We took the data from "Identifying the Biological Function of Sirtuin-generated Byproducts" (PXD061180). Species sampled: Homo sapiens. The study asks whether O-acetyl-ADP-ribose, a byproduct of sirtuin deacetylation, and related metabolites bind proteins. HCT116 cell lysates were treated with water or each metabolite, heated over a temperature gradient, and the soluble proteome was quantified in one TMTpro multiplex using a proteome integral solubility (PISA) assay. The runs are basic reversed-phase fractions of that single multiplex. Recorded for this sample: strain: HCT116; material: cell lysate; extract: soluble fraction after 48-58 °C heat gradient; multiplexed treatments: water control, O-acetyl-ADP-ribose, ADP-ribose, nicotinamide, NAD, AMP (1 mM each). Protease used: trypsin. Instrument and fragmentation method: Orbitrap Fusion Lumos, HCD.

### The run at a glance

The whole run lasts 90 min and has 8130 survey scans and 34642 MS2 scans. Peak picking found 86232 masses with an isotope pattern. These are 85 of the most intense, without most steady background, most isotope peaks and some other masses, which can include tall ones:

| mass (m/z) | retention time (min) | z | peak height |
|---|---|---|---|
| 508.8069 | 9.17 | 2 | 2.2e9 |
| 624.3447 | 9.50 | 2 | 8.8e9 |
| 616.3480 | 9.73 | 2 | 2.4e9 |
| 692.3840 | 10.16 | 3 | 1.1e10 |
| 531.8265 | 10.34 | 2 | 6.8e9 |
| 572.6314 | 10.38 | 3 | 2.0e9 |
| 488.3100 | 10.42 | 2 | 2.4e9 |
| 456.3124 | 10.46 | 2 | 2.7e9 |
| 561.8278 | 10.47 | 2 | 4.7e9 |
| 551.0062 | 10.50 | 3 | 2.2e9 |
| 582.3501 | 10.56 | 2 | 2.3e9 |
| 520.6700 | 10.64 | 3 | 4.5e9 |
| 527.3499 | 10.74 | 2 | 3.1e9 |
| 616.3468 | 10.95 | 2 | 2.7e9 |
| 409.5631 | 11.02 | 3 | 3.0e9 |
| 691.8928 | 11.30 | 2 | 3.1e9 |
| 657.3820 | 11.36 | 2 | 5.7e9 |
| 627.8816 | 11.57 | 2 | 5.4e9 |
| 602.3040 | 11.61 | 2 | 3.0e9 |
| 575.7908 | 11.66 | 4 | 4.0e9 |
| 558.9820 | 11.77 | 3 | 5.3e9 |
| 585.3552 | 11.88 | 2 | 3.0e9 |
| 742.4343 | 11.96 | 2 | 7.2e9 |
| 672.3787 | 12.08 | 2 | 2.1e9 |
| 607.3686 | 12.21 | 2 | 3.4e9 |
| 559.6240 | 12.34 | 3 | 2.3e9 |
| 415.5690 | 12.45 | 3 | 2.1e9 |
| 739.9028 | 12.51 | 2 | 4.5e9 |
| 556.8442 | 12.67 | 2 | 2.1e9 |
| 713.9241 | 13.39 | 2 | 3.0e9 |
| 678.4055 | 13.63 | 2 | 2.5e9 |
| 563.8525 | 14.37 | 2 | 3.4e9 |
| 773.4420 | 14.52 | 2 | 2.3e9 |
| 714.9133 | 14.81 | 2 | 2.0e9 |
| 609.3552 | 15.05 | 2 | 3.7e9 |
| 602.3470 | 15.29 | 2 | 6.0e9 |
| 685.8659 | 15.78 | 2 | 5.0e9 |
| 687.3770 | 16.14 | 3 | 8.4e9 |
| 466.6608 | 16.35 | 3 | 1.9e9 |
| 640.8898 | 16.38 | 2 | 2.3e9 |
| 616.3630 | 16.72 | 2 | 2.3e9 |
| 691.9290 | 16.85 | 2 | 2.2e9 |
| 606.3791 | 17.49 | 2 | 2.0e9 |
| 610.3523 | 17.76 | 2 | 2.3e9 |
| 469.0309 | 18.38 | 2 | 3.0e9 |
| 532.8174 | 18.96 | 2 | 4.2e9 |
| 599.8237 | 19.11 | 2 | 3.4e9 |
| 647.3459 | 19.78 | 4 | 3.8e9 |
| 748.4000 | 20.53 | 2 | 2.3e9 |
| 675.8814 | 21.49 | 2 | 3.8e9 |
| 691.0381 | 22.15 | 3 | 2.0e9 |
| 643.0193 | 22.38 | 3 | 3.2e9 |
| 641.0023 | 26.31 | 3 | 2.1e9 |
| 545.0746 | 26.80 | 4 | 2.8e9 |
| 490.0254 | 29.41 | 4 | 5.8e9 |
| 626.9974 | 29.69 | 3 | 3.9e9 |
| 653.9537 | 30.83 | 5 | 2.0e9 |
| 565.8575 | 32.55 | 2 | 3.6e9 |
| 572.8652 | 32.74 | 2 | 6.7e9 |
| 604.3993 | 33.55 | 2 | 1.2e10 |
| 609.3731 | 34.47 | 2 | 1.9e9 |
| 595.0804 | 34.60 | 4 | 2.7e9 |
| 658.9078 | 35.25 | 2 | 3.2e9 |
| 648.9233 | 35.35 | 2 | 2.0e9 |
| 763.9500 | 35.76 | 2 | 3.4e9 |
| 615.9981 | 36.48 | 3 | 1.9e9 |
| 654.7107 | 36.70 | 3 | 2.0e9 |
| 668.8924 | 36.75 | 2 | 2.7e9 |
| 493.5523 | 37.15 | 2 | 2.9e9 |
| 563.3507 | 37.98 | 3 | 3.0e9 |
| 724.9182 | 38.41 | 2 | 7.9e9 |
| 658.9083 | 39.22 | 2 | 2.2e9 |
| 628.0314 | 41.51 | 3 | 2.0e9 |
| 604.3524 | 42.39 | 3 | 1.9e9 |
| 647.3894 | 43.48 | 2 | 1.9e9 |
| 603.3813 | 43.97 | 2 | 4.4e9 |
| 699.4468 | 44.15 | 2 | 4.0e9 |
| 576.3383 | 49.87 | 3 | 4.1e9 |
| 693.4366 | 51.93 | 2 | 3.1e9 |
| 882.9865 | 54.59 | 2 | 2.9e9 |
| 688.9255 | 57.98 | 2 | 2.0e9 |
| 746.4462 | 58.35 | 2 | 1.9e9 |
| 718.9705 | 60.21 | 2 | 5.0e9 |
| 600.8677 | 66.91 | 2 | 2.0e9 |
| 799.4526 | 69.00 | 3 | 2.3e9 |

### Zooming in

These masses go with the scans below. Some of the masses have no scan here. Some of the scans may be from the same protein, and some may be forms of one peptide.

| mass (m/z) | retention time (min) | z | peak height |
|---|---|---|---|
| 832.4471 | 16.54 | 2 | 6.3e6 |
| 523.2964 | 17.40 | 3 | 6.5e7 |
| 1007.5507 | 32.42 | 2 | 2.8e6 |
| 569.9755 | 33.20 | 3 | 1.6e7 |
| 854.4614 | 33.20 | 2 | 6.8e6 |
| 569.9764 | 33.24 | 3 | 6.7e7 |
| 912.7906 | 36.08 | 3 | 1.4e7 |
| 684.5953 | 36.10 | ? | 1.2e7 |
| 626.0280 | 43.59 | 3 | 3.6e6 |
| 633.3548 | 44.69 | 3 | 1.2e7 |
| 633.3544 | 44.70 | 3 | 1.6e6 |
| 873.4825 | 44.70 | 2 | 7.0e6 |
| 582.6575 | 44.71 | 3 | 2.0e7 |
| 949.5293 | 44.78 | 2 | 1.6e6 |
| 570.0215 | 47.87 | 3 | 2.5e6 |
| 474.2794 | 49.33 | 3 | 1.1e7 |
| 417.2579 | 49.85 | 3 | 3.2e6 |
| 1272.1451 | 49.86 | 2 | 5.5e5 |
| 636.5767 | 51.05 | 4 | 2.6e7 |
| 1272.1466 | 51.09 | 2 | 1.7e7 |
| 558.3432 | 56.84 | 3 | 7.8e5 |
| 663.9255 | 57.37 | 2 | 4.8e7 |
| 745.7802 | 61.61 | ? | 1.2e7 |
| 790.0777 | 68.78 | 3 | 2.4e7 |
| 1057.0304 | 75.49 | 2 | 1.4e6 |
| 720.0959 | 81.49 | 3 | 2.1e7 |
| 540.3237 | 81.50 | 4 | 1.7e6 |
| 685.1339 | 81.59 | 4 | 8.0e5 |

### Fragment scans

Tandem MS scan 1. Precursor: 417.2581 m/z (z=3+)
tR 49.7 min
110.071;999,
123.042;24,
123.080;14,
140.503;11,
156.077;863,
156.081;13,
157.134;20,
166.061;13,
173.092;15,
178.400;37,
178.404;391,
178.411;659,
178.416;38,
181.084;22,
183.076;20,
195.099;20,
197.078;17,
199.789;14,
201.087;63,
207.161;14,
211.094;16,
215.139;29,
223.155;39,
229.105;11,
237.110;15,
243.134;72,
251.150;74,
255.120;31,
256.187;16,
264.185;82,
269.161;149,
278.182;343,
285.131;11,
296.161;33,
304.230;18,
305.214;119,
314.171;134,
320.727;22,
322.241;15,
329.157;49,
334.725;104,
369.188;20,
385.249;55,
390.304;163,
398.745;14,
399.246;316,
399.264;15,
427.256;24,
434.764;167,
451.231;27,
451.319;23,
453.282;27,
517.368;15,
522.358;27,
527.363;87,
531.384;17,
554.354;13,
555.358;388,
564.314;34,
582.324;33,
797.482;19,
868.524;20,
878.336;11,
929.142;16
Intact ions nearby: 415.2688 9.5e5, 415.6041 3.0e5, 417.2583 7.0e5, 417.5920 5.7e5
Explained peaks: 156.08 y1, 269.16 y2, 453.28 y4, 582.32 y5, 555.36 b2, 278.18 b2 2+, 334.73 b3 2+, 797.48 b4, 399.25 b4 2+, 868.52 b5, 434.76 b5 2+, 251.15 y2-H2O, 564.31 y5-H2O, 390.30 a1, 527.36 a2, 173.09 int. EA-CO, 183.08 int. EA-H2O, 201.09 int. EA, 215.14 int. IE-CO, 243.13 int. IE, 296.16 int. IEA-H2O, 314.17 int. IEA, 427.26 int. IEAL, 451.23 int. HIEA, 110.07 immonium H, 305.21 intact tag
Call: (tmtpro)-LHIEALLH
Confidence: near certain, 98%
Runners-up: none found

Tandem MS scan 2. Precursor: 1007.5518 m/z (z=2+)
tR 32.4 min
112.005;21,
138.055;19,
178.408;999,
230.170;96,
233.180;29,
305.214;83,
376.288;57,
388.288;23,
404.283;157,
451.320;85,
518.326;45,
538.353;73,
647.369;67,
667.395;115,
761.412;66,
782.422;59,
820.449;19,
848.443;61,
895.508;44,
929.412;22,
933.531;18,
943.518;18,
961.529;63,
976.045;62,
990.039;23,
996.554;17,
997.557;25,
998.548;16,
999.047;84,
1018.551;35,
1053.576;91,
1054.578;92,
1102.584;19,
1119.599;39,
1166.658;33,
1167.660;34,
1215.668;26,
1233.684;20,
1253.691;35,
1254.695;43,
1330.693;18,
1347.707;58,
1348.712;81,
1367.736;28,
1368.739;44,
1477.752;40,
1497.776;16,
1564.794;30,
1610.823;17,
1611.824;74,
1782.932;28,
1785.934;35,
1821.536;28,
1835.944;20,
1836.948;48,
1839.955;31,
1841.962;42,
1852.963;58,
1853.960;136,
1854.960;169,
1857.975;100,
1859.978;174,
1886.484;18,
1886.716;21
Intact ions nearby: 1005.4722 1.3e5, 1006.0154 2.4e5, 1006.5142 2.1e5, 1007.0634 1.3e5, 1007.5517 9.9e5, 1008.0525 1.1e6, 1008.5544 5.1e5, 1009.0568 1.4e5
Explained peaks: 451.32 y1, 538.35 y2, 667.40 y3, 782.42 y4, 895.51 y5, 996.55 y6, 1053.58 y7, 1166.66 y8, 1253.69 y9, 1367.74 y10, 1610.82 y12, 404.28 b1, 518.33 b2, 647.37 b3, 761.41 b4, 848.44 b5, 961.53 b6, 1018.55 b7, 1119.60 b8, 1347.71 b10, 943.52 b6-H2O, 1330.69 b10-NH3, 376.29 a1, 820.45 a5, 933.53 a6, 998.55 p-H2O 2+, 999.05 p-NH3 2+, 305.21 intact tag, 1054.58 y7 isotope, 1167.66 y8 isotope, 1254.70 y9 isotope, 1348.71 b10 isotope, 1368.74 y10 isotope
Call: (tmtpro)-VNENSLGTLDESK(tmtpro)
Confidence: near certain, 99%
Runners-up: none found

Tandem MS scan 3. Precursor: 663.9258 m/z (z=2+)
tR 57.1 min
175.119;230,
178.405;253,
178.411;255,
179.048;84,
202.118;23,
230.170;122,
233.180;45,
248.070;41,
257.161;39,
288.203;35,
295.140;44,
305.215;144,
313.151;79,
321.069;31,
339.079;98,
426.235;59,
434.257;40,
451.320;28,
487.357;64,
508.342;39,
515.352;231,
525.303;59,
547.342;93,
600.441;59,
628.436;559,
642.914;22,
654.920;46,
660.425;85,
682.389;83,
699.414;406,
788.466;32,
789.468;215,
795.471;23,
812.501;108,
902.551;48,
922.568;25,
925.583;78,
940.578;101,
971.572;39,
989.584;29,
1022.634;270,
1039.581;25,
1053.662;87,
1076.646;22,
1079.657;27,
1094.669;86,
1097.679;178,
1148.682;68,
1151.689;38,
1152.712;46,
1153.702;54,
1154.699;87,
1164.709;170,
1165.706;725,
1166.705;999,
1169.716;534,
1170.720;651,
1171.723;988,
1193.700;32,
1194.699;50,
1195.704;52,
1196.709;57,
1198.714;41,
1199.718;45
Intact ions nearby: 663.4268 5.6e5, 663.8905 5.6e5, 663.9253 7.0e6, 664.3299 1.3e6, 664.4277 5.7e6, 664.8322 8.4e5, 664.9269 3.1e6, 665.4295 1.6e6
Explained peaks: 175.12 y1, 699.41 y6, 812.50 y7, 925.58 y8, 515.35 b2, 628.44 b3, 940.58 b6, 1053.66 b7, 257.16 y2-NH3, 682.39 y6-NH3, 795.47 y7-NH3, 922.57 b6-H2O, 487.36 a2, 600.44 a3, 654.92 p-H2O 2+, 295.14 int. PSQ-H2O, 313.15 int. PSQ, 426.24 int. LPSQ, 525.30 int. PSQLV, 305.22 intact tag
Call: (tmtpro)-PLLPSQLVR
Confidence: near certain, 99%
Runners-up: none found

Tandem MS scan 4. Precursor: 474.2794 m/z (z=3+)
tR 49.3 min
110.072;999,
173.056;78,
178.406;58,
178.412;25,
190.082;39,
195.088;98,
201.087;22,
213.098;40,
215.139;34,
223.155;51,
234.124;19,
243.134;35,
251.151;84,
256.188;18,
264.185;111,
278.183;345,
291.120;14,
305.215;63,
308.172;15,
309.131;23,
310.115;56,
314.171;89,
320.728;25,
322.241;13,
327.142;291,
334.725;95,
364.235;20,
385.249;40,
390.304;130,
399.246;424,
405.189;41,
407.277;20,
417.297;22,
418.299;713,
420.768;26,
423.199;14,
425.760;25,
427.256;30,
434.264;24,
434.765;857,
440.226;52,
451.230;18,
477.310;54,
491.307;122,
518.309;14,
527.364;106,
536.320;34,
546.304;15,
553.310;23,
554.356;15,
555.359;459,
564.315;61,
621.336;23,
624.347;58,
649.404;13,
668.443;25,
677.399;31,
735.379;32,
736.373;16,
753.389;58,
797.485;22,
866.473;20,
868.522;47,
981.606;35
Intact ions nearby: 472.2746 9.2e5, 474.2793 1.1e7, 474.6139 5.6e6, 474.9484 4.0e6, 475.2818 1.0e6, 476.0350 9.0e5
Compared with scan 1, this peptide measures about 171.06 Da heavier. Shared peaks include scan 1's b2, b2 2+, b3 2+, b4, b4 2+, b5 and b5 2+. Shifted by that mass: scan 1's y1 to 327.14 (y3 here), y2 to 440.23 (y4 here), y4 to 624.35 (y6 here), y5 to 753.39 (y7 here).
Explained peaks: 190.08 y2, 327.14 y3, 440.23 y4, 553.31 y5, 624.35 y6, 753.39 y7, 866.47 y8, 418.30 b1, 555.36 b2, 278.18 b2 2+, 668.44 b3, 334.73 b3 2+, 797.49 b4, 399.25 b4 2+, 868.52 b5, 434.77 b5 2+, 981.61 b6, 491.31 b6 2+, 173.06 y2-NH3, 309.13 y3-H2O, 310.12 y3-NH3, 423.20 y4-NH3, 735.38 y7-H2O, 425.76 b5-H2O 2+, 390.30 a1, 527.36 a2, 195.09 int. HG, 201.09 int. EA, 215.14 int. IE-CO, 223.16 int. HI-CO, 243.13 int. IE, 251.15 int. HI, 308.17 int. LHG, 314.17 int. IEA, 364.24 int. LLH, 427.26 int. IEAL, 451.23 int. HIEA, 110.07 immonium H, 305.22 intact tag
Call: (tmtpro)-LHIEALLHGN
Confidence: near certain, 99%
Runners-up: none found

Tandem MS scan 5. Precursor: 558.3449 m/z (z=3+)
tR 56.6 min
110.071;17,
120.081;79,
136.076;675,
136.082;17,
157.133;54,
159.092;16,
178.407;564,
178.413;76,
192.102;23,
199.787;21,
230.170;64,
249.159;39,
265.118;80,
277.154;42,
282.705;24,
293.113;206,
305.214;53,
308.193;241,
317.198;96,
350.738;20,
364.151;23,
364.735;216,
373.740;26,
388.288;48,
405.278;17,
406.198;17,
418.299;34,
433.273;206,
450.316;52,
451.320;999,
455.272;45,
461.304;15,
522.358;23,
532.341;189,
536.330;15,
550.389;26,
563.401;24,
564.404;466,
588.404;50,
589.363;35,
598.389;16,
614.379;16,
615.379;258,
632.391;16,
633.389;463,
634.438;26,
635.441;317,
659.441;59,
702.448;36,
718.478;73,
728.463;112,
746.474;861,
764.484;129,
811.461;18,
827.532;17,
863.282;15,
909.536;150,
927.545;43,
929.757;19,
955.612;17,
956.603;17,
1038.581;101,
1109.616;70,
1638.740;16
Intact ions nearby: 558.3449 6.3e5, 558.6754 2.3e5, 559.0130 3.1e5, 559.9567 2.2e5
Explained peaks: 451.32 y1, 564.40 y2, 282.71 y2 2+, 635.44 y3, 764.48 y4, 927.55 y5, 433.27 b1, 532.34 b2, 633.39 b3, 746.47 b4, 909.54 b5, 1038.58 b6, 1109.62 b7, 373.74 y4-H2O 2+, 455.27 y5-H2O 2+, 615.38 b3-H2O, 728.46 b4-H2O, 405.28 a1, 718.48 a4, 249.16 int. LY-CO, 265.12 int. YE-CO, 277.15 int. LY, 293.11 int. YE, 364.15 int. YEA, 406.20 int. LYE, 136.08 immonium Y, 305.21 intact tag
Call: (tmtpro)-QVTLYEALK(tmtpro)
Confidence: near certain, 99%
Runners-up: none found

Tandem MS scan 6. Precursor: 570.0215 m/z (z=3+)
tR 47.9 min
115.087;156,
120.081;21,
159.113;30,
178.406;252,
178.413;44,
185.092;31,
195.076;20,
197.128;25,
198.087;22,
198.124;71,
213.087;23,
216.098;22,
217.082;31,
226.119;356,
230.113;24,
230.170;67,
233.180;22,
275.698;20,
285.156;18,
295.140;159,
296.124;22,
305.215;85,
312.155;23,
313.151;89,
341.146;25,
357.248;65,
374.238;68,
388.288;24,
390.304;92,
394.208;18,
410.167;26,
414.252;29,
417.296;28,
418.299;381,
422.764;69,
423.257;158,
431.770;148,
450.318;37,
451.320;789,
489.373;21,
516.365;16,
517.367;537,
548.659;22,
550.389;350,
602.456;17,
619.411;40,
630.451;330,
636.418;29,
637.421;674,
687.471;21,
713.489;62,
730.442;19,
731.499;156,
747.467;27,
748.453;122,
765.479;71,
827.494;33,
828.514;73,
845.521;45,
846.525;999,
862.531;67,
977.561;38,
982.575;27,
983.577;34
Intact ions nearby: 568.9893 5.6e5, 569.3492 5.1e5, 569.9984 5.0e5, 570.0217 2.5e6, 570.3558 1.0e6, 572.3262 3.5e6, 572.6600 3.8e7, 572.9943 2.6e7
Explained peaks: 451.32 y1, 550.39 y2, 275.70 y2 2+, 637.42 y3, 765.48 y4, 862.53 y5, 431.77 y5 2+, 977.56 y6, 418.30 b1, 517.37 b2, 630.45 b3, 731.50 b4, 846.53 b5, 619.41 y3-H2O, 747.47 y4-H2O, 748.45 y4-NH3, 374.24 y4-H2O 2+, 422.76 y5-H2O 2+, 423.26 y5-NH3 2+, 713.49 b4-H2O, 828.51 b5-H2O, 390.30 a1, 489.37 a2, 602.46 a3, 185.09 int. DP-CO, 198.09 int. QS-H2O, 198.12 int. PQ-CO, 213.09 int. DP, 216.10 int. QS, 217.08 int. TD, 226.12 int. PQ, 295.14 int. PQS-H2O, 313.15 int. PQS, 341.15 int. DPQ, 305.22 intact tag
Call: (tmtpro)-IVLTDPQSVK(tmtpro)
Confidence: near certain, 99%
Runners-up: none found

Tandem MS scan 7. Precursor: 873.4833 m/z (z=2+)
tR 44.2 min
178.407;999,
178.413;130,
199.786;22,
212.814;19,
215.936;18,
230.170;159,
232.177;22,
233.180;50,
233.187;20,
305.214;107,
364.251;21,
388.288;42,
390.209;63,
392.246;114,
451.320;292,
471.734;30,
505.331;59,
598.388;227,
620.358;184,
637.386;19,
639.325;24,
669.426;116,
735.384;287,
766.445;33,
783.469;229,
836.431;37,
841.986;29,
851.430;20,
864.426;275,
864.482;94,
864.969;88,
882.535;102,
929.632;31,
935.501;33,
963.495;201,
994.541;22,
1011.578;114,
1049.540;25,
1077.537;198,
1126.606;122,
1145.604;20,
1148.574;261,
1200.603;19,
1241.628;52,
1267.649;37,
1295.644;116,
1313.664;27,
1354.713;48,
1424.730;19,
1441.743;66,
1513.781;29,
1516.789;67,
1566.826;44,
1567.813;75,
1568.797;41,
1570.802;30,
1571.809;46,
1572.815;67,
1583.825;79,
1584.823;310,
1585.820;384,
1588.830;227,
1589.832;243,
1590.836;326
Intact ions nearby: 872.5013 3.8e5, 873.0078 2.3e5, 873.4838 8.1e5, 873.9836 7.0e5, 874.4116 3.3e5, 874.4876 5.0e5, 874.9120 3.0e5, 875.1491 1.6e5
Explained peaks: 451.32 y1, 598.39 y2, 669.43 y3, 783.47 y4, 882.54 y5, 1011.58 y6, 1126.61 y7, 1241.63 y8, 1354.71 y9, 392.25 b1, 505.33 b2, 620.36 b3, 735.38 b4, 864.43 b5, 963.50 b6, 1077.54 b7, 1148.57 b8, 1295.64 b9, 766.45 y4-NH3, 364.25 a1, 836.43 a5, 935.50 a6, 1049.54 a7, 1267.65 a9, 864.48 p-H2O 2+, 864.97 p-NH3 2+, 305.21 intact tag
Call: (tmtpro)-SLDDEVNAFK(tmtpro)
Confidence: near certain, 99%
Runners-up: none found

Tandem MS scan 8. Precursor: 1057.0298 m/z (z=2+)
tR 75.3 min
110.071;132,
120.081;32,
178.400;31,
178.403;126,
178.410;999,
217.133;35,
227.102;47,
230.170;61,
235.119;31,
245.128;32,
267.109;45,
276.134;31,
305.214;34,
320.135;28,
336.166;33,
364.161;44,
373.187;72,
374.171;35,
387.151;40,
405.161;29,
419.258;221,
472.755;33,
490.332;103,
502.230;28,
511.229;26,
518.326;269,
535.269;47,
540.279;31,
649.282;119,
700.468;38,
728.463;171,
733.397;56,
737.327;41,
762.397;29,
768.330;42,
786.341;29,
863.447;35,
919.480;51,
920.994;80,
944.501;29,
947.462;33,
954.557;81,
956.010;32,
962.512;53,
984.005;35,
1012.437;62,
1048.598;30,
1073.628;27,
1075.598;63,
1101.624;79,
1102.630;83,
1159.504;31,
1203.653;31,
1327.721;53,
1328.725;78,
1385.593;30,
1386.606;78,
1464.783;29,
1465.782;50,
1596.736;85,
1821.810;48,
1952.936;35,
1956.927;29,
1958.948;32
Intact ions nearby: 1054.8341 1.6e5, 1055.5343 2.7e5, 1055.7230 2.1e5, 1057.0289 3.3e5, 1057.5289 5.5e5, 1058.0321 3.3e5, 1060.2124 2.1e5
Explained peaks: 405.16 y3, 649.28 y5, 786.34 y6, 1012.44 y8, 1159.50 y9, 1385.59 y11, 419.26 b1, 518.33 b2, 728.46 b4, 954.56 b6, 1101.62 b7, 1327.72 b9, 1464.78 b10, 387.15 y3-H2O, 768.33 y6-H2O, 490.33 a2, 700.47 a4, 1073.63 a7, 364.16 int. PEH, 373.19 int. PFQ, 374.17 int. PEF, 502.23 int. PFQE, 511.23 int. FPEH, 737.33 int. PEFPEH, 110.07 immonium H, 120.08 immonium F, 305.21 intact tag, 1102.63 b7 isotope, 1328.73 b9 isotope, 1465.78 b10 isotope
Call: (tmtpro)-NVPLPEFPEHPFQEE
Confidence: near certain, 99%
Runners-up: none found

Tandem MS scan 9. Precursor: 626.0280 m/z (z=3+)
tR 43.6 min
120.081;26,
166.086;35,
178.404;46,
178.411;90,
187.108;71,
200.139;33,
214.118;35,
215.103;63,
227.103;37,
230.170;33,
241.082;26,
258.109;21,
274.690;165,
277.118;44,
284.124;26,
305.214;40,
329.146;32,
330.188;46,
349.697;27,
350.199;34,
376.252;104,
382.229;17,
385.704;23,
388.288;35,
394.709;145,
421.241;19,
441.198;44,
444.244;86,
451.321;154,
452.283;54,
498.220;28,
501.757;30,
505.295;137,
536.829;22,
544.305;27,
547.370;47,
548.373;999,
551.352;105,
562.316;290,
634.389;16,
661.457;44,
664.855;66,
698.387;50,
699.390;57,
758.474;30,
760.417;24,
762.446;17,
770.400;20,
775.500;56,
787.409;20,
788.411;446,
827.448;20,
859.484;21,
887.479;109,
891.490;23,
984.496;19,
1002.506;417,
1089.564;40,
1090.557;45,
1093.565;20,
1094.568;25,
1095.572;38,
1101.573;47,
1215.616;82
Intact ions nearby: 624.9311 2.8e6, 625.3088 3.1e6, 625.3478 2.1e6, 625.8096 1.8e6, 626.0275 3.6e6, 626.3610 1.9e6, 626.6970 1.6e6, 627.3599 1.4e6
Explained peaks: 451.32 y1, 548.37 y2, 274.69 y2 2+, 661.46 y3, 775.50 y4, 376.25 b1, 505.30 b2, 562.32 b3, 788.41 b5, 887.48 b6, 1002.51 b7, 1101.57 b8, 1215.62 b9, 758.47 y4-NH3, 544.31 b3-H2O, 770.40 b5-H2O, 984.50 b7-H2O, 760.42 a5, 859.48 a6, 187.11 int. VD-CO, 214.12 int. VN, 215.10 int. VD, 227.10 int. PE, 284.12 int. EGP, 329.15 int. DVN, 441.20 int. PEVD, 305.21 intact tag
Call: (tmtpro)-AEGPEVDVNLPK(tmtpro)
Confidence: near certain, 99%
Runners-up: none found

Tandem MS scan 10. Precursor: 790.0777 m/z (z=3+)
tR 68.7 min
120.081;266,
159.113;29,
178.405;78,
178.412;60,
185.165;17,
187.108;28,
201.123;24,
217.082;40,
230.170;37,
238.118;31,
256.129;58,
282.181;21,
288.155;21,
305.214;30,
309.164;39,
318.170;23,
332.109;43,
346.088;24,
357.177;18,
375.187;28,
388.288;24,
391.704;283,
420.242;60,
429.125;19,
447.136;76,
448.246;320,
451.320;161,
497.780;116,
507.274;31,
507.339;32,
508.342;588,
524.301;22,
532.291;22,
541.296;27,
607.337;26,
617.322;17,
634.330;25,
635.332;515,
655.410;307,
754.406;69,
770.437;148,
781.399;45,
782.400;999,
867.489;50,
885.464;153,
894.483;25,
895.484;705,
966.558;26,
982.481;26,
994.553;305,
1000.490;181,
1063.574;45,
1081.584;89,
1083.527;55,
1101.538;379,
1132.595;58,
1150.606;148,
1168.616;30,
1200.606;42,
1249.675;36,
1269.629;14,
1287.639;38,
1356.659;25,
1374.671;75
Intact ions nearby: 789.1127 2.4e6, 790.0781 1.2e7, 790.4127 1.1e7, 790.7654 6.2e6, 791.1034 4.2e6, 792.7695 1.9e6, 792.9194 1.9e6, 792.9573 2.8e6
Explained peaks: 451.32 y1, 508.34 y2, 655.41 y3, 770.44 y4, 885.46 y5, 1000.49 y6, 1101.54 y7, 1200.61 y8, 1287.64 y9, 1374.67 y10, 420.24 b1, 507.27 b2, 635.33 b3, 782.40 b4, 895.48 b5, 994.55 b6, 1081.58 b7, 1168.62 b8, 982.48 y6-H2O, 1083.53 y7-H2O, 1269.63 y9-H2O, 1356.66 y10-H2O, 617.32 b3-H2O, 1063.57 b7-H2O, 1150.61 b8-H2O, 1249.68 b9-H2O, 607.34 a3, 754.41 a4, 867.49 a5, 966.56 a6, 159.11 int. VS-CO, 187.11 int. VS, 201.12 int. VT, 217.08 int. TD, 288.16 int. SVT, 332.11 int. TDD, 346.09 int. DDD, 375.19 int. SSVT, 447.14 int. TDDD, 120.08 immonium F, 305.21 intact tag
Call: (tmtpro)-DSQFLVSSVTDDDFGK(tmtpro)
Confidence: near certain, 99%
Runners-up: none found

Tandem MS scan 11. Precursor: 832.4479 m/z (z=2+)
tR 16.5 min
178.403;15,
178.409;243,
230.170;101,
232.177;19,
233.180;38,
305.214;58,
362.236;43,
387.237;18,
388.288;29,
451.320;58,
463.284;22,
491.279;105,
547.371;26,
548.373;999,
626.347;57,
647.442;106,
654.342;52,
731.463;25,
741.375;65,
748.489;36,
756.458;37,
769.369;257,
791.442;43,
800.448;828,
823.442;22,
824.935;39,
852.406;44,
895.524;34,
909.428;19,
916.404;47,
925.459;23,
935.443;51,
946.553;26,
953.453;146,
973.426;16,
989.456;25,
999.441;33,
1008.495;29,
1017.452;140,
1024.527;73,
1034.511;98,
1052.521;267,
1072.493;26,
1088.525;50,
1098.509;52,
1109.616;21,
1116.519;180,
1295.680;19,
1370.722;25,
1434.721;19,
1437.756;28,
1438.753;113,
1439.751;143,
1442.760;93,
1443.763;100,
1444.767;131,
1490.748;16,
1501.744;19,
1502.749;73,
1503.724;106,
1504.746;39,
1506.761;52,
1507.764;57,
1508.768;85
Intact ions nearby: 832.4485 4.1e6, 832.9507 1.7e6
Explained peaks: 451.32 y1, 548.37 y2, 647.44 y3, 748.49 y4, 895.52 y5, 362.24 b1, 491.28 b2, 654.34 b3, 769.37 b4, 916.40 b5, 1017.45 b6, 1116.52 b7, 731.46 y4-NH3, 946.55 y6-CH4SO, 1109.62 y7-CH4SO, 852.41 b5-CH4SO, 953.45 b6-CH4SO, 999.44 b6-H2O, 1052.52 b7-CH4SO, 1098.51 b7-H2O, 463.28 a2, 626.35 a3, 741.38 a4, 989.46 a6, 1088.53 a7, 800.45 p-CH4SO 2+, 823.44 p-H2O 2+, 305.21 intact tag
Call: (tmtpro)-GEYDM(ox)TVPK(tmtpro)
Confidence: near certain, 99%
Runners-up: none found

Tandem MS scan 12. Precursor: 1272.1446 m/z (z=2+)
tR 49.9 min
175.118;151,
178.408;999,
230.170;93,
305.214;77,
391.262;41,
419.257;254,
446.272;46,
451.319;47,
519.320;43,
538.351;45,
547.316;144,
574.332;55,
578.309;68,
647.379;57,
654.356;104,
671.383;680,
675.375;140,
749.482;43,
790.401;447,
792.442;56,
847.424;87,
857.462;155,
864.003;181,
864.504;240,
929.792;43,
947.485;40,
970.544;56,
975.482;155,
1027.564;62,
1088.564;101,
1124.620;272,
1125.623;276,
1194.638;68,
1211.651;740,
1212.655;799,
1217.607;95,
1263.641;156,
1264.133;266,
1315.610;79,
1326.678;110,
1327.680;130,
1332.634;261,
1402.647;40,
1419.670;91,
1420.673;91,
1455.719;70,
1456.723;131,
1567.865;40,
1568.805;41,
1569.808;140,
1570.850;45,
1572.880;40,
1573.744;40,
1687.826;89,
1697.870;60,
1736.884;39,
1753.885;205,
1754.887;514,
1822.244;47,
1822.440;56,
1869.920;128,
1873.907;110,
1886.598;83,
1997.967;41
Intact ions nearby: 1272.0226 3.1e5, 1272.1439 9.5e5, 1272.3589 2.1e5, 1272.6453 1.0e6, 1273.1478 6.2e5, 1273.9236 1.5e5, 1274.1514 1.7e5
Explained peaks: 175.12 y1, 446.27 y4, 574.33 y6, 671.38 y7, 857.46 y8, 970.54 y9, 1027.56 y10, 1124.62 y11, 1211.65 y12, 1326.68 y13, 1455.72 y14, 1568.81 y15, 1753.89 y17, 419.26 b1, 547.32 b2, 675.38 b3, 790.40 b4, 847.42 b5, 975.48 b6, 1088.56 b7, 1217.61 b8, 1332.63 b9, 1419.67 b10, 1573.74 b12, 654.36 y7-NH3, 1315.61 b9-NH3, 1402.65 b10-NH3, 391.26 a1, 519.32 a2, 647.38 a3, 947.49 a6, 305.21 intact tag, 1125.62 y11 isotope, 1212.66 y12 isotope, 1327.68 y13 isotope, 1420.67 b10 isotope
Call: (tmtpro)-NQQDGQLEDSPGLWPGAGTIR
Confidence: near certain, 99%
Runners-up: none found

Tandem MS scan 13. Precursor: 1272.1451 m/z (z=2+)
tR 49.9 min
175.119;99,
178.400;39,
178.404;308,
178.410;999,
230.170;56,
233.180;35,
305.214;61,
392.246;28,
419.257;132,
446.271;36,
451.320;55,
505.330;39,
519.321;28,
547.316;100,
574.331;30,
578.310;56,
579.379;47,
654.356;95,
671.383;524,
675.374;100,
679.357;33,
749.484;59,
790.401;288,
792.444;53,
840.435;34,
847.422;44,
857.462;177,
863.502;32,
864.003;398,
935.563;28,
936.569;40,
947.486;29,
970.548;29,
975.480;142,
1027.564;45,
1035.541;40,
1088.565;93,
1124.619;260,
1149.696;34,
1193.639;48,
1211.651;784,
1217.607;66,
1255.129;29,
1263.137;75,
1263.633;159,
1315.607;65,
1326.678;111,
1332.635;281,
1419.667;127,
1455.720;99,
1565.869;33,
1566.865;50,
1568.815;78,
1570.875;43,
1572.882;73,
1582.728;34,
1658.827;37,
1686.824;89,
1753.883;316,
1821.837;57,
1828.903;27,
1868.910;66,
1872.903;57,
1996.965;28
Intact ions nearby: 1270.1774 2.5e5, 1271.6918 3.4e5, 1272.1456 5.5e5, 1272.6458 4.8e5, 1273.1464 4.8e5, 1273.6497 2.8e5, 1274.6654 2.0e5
Same precursor as scan 12 and at about the same time. Recurring here: that scan's y9, y10, y11, y12, y13, y14, y15 and y17.
Explained peaks: 175.12 y1, 446.27 y4, 574.33 y6, 671.38 y7, 857.46 y8, 970.55 y9, 1027.56 y10, 1124.62 y11, 1211.65 y12, 1326.68 y13, 1455.72 y14, 1568.82 y15, 1753.88 y17, 1868.91 y18, 1996.97 y19, 419.26 b1, 547.32 b2, 675.37 b3, 790.40 b4, 847.42 b5, 975.48 b6, 1088.57 b7, 1217.61 b8, 1332.64 b9, 1419.67 b10, 1686.82 b13, 1872.90 b14, 654.36 y7-NH3, 840.44 y8-NH3, 1193.64 y12-H2O, 1315.61 b9-NH3, 519.32 a2, 947.49 a6, 1658.83 a13, 1263.14 p-H2O 2+, 1263.63 p-NH3 2+, 305.21 intact tag
Call: (tmtpro)-NQQDGQLEDSPGLWPGAGTIR
Confidence: near certain, 99%
Runners-up: none found

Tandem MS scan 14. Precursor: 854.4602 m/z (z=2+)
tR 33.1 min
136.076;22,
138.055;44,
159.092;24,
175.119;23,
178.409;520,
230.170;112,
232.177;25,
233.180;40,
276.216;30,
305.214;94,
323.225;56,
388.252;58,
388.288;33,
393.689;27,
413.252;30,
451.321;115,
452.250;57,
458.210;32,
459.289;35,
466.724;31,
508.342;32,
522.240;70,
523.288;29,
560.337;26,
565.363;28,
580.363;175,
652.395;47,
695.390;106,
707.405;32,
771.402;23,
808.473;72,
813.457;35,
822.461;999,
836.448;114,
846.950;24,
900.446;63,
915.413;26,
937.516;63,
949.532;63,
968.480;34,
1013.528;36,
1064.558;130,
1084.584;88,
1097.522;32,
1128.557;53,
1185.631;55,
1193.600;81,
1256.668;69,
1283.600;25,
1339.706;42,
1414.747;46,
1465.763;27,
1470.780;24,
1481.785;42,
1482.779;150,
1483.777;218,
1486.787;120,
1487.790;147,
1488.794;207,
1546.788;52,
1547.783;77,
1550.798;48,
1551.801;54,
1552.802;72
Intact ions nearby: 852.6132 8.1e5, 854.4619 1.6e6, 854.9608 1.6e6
Explained peaks: 451.32 y1, 580.36 y2, 695.39 y3, 808.47 y4, 937.52 y5, 1084.58 y6, 1185.63 y7, 1256.67 y8, 452.25 b1, 523.29 b2, 771.40 b4, 900.45 b5, 1013.53 b6, 1128.56 b7, 459.29 b2-CH4SO, 560.34 b3-CH4SO, 707.41 b4-CH4SO, 836.45 b5-CH4SO, 949.53 b6-CH4SO, 1064.56 b7-CH4SO, 1193.60 b8-CH4SO, 822.46 p-CH4SO 2+, 305.21 intact tag
Call: (tmtpro)-M(ox)ATFEIDEK(tmtpro)
Confidence: near certain, 99%
Runners-up: none found

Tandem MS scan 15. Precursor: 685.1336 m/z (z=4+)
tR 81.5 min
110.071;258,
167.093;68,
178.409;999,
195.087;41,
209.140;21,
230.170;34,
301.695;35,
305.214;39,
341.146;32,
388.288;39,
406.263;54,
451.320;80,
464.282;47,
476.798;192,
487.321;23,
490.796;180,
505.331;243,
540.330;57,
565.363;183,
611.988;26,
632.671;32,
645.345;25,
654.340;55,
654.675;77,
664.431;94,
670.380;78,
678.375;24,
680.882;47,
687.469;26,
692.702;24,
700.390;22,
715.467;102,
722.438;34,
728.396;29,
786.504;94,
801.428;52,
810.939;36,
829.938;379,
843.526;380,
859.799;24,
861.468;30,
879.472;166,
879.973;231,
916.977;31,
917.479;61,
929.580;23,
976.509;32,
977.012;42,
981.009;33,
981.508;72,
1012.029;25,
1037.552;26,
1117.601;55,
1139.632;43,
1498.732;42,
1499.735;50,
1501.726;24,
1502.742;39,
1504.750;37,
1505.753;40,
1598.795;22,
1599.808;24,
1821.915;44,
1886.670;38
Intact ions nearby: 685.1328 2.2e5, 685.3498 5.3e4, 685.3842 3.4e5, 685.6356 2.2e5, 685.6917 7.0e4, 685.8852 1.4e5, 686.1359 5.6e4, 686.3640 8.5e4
Explained peaks: 451.32 y1, 565.36 y2, 664.43 y3, 1139.63 y7, 670.38 y9 2+, 801.43 y11 2+, 829.94 y12 2+, 879.47 y13 2+, 976.51 y15 2+, 1012.03 y16 2+, 406.26 b1, 505.33 b2, 715.47 b4, 786.50 b5, 843.53 b6, 490.80 b7 2+, 540.33 b8 2+, 916.98 b15 2+, 981.01 b16 2+, 1037.55 b17 2+, 487.32 b2-H2O, 687.47 a4, 680.88 p-NH3 4+, 167.09 int. GH-CO, 195.09 int. GH, 110.07 immonium H, 305.21 intact tag, 879.97 y13 2+ isotope, 917.48 b15 2+ isotope, 977.01 y15 2+ isotope, 981.51 b16 2+ isotope
Call: (tmtpro)-TVPLAGHVGFDSLPDQLVNK(tmtpro) + a sodium ion in place of a proton (+21.982 Da) (site open)
Confidence: very likely, 90%
Runners-up: none found

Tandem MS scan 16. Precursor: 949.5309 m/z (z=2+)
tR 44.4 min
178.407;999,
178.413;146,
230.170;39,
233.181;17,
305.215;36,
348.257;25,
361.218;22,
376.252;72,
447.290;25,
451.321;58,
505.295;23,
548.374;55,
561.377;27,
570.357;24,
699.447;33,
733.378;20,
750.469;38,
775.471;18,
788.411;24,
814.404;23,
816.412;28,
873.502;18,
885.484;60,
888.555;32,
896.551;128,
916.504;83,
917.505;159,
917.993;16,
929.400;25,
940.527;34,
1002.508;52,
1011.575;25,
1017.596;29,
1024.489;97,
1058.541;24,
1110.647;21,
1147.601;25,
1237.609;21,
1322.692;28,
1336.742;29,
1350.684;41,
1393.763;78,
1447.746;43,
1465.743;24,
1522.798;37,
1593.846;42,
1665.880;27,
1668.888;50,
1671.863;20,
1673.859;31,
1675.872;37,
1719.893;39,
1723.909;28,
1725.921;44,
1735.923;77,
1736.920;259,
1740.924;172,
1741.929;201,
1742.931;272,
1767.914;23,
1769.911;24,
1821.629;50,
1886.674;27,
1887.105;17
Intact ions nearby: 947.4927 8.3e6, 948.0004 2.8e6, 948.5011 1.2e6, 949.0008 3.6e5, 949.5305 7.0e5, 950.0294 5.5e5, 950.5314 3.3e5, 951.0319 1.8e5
Against scan 9, this peptide measures about 21.99 Da heavier. Shared peaks include that scan's b1, b2, b5, y1 and y2. Shifted by that mass: that scan's b7 to 1024.49, b9 to 1237.61.
Explained peaks: 451.32 y1, 548.37 y2, 1011.58 y6, 1110.65 y7, 1336.74 y9, 1393.76 y10, 1522.80 y11, 376.25 b1, 505.30 b2, 788.41 b5, 1024.49 b7, 1237.61 b9, 1350.68 b10, 1447.75 b11, 348.26 a1, 1322.69 a10, 940.53 p-H2O 2+, 305.22 intact tag
Call: (tmtpro)-AEGPEVDVNLPK(tmtpro) with a sodium ion in place of a proton (+21.982 Da); the site is not settled
Confidence: very likely, 90%
Runners-up: none found

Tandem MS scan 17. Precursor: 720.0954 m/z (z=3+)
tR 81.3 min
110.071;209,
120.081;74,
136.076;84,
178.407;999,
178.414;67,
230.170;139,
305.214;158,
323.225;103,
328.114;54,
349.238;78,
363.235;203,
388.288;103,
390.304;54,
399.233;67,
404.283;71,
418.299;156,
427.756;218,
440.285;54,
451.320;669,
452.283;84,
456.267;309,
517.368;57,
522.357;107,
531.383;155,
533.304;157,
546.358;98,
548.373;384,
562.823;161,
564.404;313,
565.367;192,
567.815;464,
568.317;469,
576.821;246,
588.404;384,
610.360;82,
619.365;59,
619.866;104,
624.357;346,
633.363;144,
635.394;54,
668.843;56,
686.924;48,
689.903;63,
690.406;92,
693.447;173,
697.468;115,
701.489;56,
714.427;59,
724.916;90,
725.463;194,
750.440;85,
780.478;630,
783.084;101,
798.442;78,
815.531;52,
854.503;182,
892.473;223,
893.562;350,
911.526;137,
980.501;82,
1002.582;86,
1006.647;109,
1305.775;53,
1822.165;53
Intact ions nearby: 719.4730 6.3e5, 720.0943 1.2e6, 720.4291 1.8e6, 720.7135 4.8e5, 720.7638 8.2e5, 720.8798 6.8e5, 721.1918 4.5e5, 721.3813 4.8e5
Explained peaks: 451.32 y1, 564.40 y2, 693.45 y3, 780.48 y4, 893.56 y5, 1006.65 y6, 418.30 b1, 531.38 b2, 588.40 b3, 725.46 b4, 363.24 b4 2+, 854.50 b5, 427.76 b5 2+, 911.53 b6, 456.27 b6 2+, 533.30 b8 2+, 576.82 b9 2+, 633.36 b10 2+, 689.90 b11 2+, 567.82 b9-H2O 2+, 624.36 b10-H2O 2+, 390.30 a1, 697.47 a4, 714.43 p-NH3 3+, 110.07 immonium H, 305.21 intact tag, 568.32 b9-H2O 2+ isotope, 690.41 b11 2+ isotope
Call: (tmtpro)-LIGHEGPGSLLSELK(tmtpro)
Confidence: near certain, 99%
Runners-up: none found

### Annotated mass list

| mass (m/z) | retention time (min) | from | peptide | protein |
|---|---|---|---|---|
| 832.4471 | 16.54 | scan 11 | (tmtpro)-GEYDM(ox)TVPK(tmtpro) | AHNAK |
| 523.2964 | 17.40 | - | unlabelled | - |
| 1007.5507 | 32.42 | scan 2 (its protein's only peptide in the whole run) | (tmtpro)-VNENSLGTLDESK(tmtpro) | WBP4 (rests on one peptide) |
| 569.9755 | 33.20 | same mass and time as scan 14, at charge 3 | (tmtpro)-M(ox)ATFEIDEK(tmtpro) | IDE |
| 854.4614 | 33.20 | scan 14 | (tmtpro)-M(ox)ATFEIDEK(tmtpro) | IDE |
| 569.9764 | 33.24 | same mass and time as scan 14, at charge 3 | (tmtpro)-M(ox)ATFEIDEK(tmtpro) | IDE |
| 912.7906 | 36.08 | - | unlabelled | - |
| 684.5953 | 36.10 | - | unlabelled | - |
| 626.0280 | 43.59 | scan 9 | (tmtpro)-AEGPEVDVNLPK(tmtpro) | AHNAK |
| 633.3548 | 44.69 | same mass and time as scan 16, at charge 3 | (tmtpro)-AEGPEVDVNLPK(tmtpro) and a sodium ion in place of a proton (+21.982 Da), position not fixed by the fragments | AHNAK |
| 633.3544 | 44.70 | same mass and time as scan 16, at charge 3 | (tmtpro)-AEGPEVDVNLPK(tmtpro) + a sodium ion in place of a proton (+21.982 Da) (site open) | AHNAK |
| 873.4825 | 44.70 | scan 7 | (tmtpro)-SLDDEVNAFK(tmtpro) | SEPTIN6 |
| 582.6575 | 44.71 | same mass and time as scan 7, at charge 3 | (tmtpro)-SLDDEVNAFK(tmtpro) | SEPTIN6 |
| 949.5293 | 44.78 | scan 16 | (tmtpro)-AEGPEVDVNLPK(tmtpro) + a sodium ion in place of a proton (+21.982 Da) (site open) | AHNAK |
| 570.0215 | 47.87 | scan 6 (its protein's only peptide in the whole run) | (tmtpro)-IVLTDPQSVK(tmtpro) | MAPK6 (rests on one peptide) |
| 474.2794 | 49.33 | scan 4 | (tmtpro)-LHIEALLHGN | IDE |
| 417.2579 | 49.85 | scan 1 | (tmtpro)-LHIEALLH | IDE |
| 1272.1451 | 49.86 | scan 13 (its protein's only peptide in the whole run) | (tmtpro)-NQQDGQLEDSPGLWPGAGTIR | GMPPA (rests on one peptide) |
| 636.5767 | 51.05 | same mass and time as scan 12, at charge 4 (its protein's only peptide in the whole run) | (tmtpro)-NQQDGQLEDSPGLWPGAGTIR | GMPPA (rests on one peptide) |
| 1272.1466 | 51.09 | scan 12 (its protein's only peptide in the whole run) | (tmtpro)-NQQDGQLEDSPGLWPGAGTIR | GMPPA (rests on one peptide) |
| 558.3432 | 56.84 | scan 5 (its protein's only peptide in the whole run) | (tmtpro)-QVTLYEALK(tmtpro) | RBBP8 (rests on one peptide) |
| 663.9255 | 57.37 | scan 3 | (tmtpro)-PLLPSQLVR | IDE |
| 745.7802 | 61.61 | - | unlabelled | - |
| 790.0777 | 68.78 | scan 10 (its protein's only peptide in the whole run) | (tmtpro)-DSQFLVSSVTDDDFGK(tmtpro) | NFXL1 (rests on one peptide) |
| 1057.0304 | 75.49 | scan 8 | (tmtpro)-NVPLPEFPEHPFQEE | IDE |
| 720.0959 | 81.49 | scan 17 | (tmtpro)-LIGHEGPGSLLSELK(tmtpro) | IDE |
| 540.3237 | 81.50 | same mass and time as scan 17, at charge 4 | (tmtpro)-LIGHEGPGSLLSELK(tmtpro) | IDE |
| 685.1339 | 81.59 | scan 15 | (tmtpro)-TVPLAGHVGFDSLPDQLVNK(tmtpro) + a sodium ion in place of a proton (+21.982 Da) (site open) | SEPTIN6 |

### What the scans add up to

- Scans 1, 3, 4, 8, 14 and 17: 6 peptides of Insulin-degrading enzyme (IDE, P14735). These scans cover residues 282-296, 337-351, 649-657, 723-732 and 757-765 of its 1019 residues.
- Scans 7 and 15: 2 peptides of Septin-6 (SEPTIN6, Q14141). These scans cover residues 16-35 and 388-397 of its 434 residues.
- Scans 9, 11 and 16: 2 peptides of Neuroblast differentiation-associated protein AHNAK (AHNAK, Q09666). These scans cover residues 764-775 and 962-970 of its 5890 residues.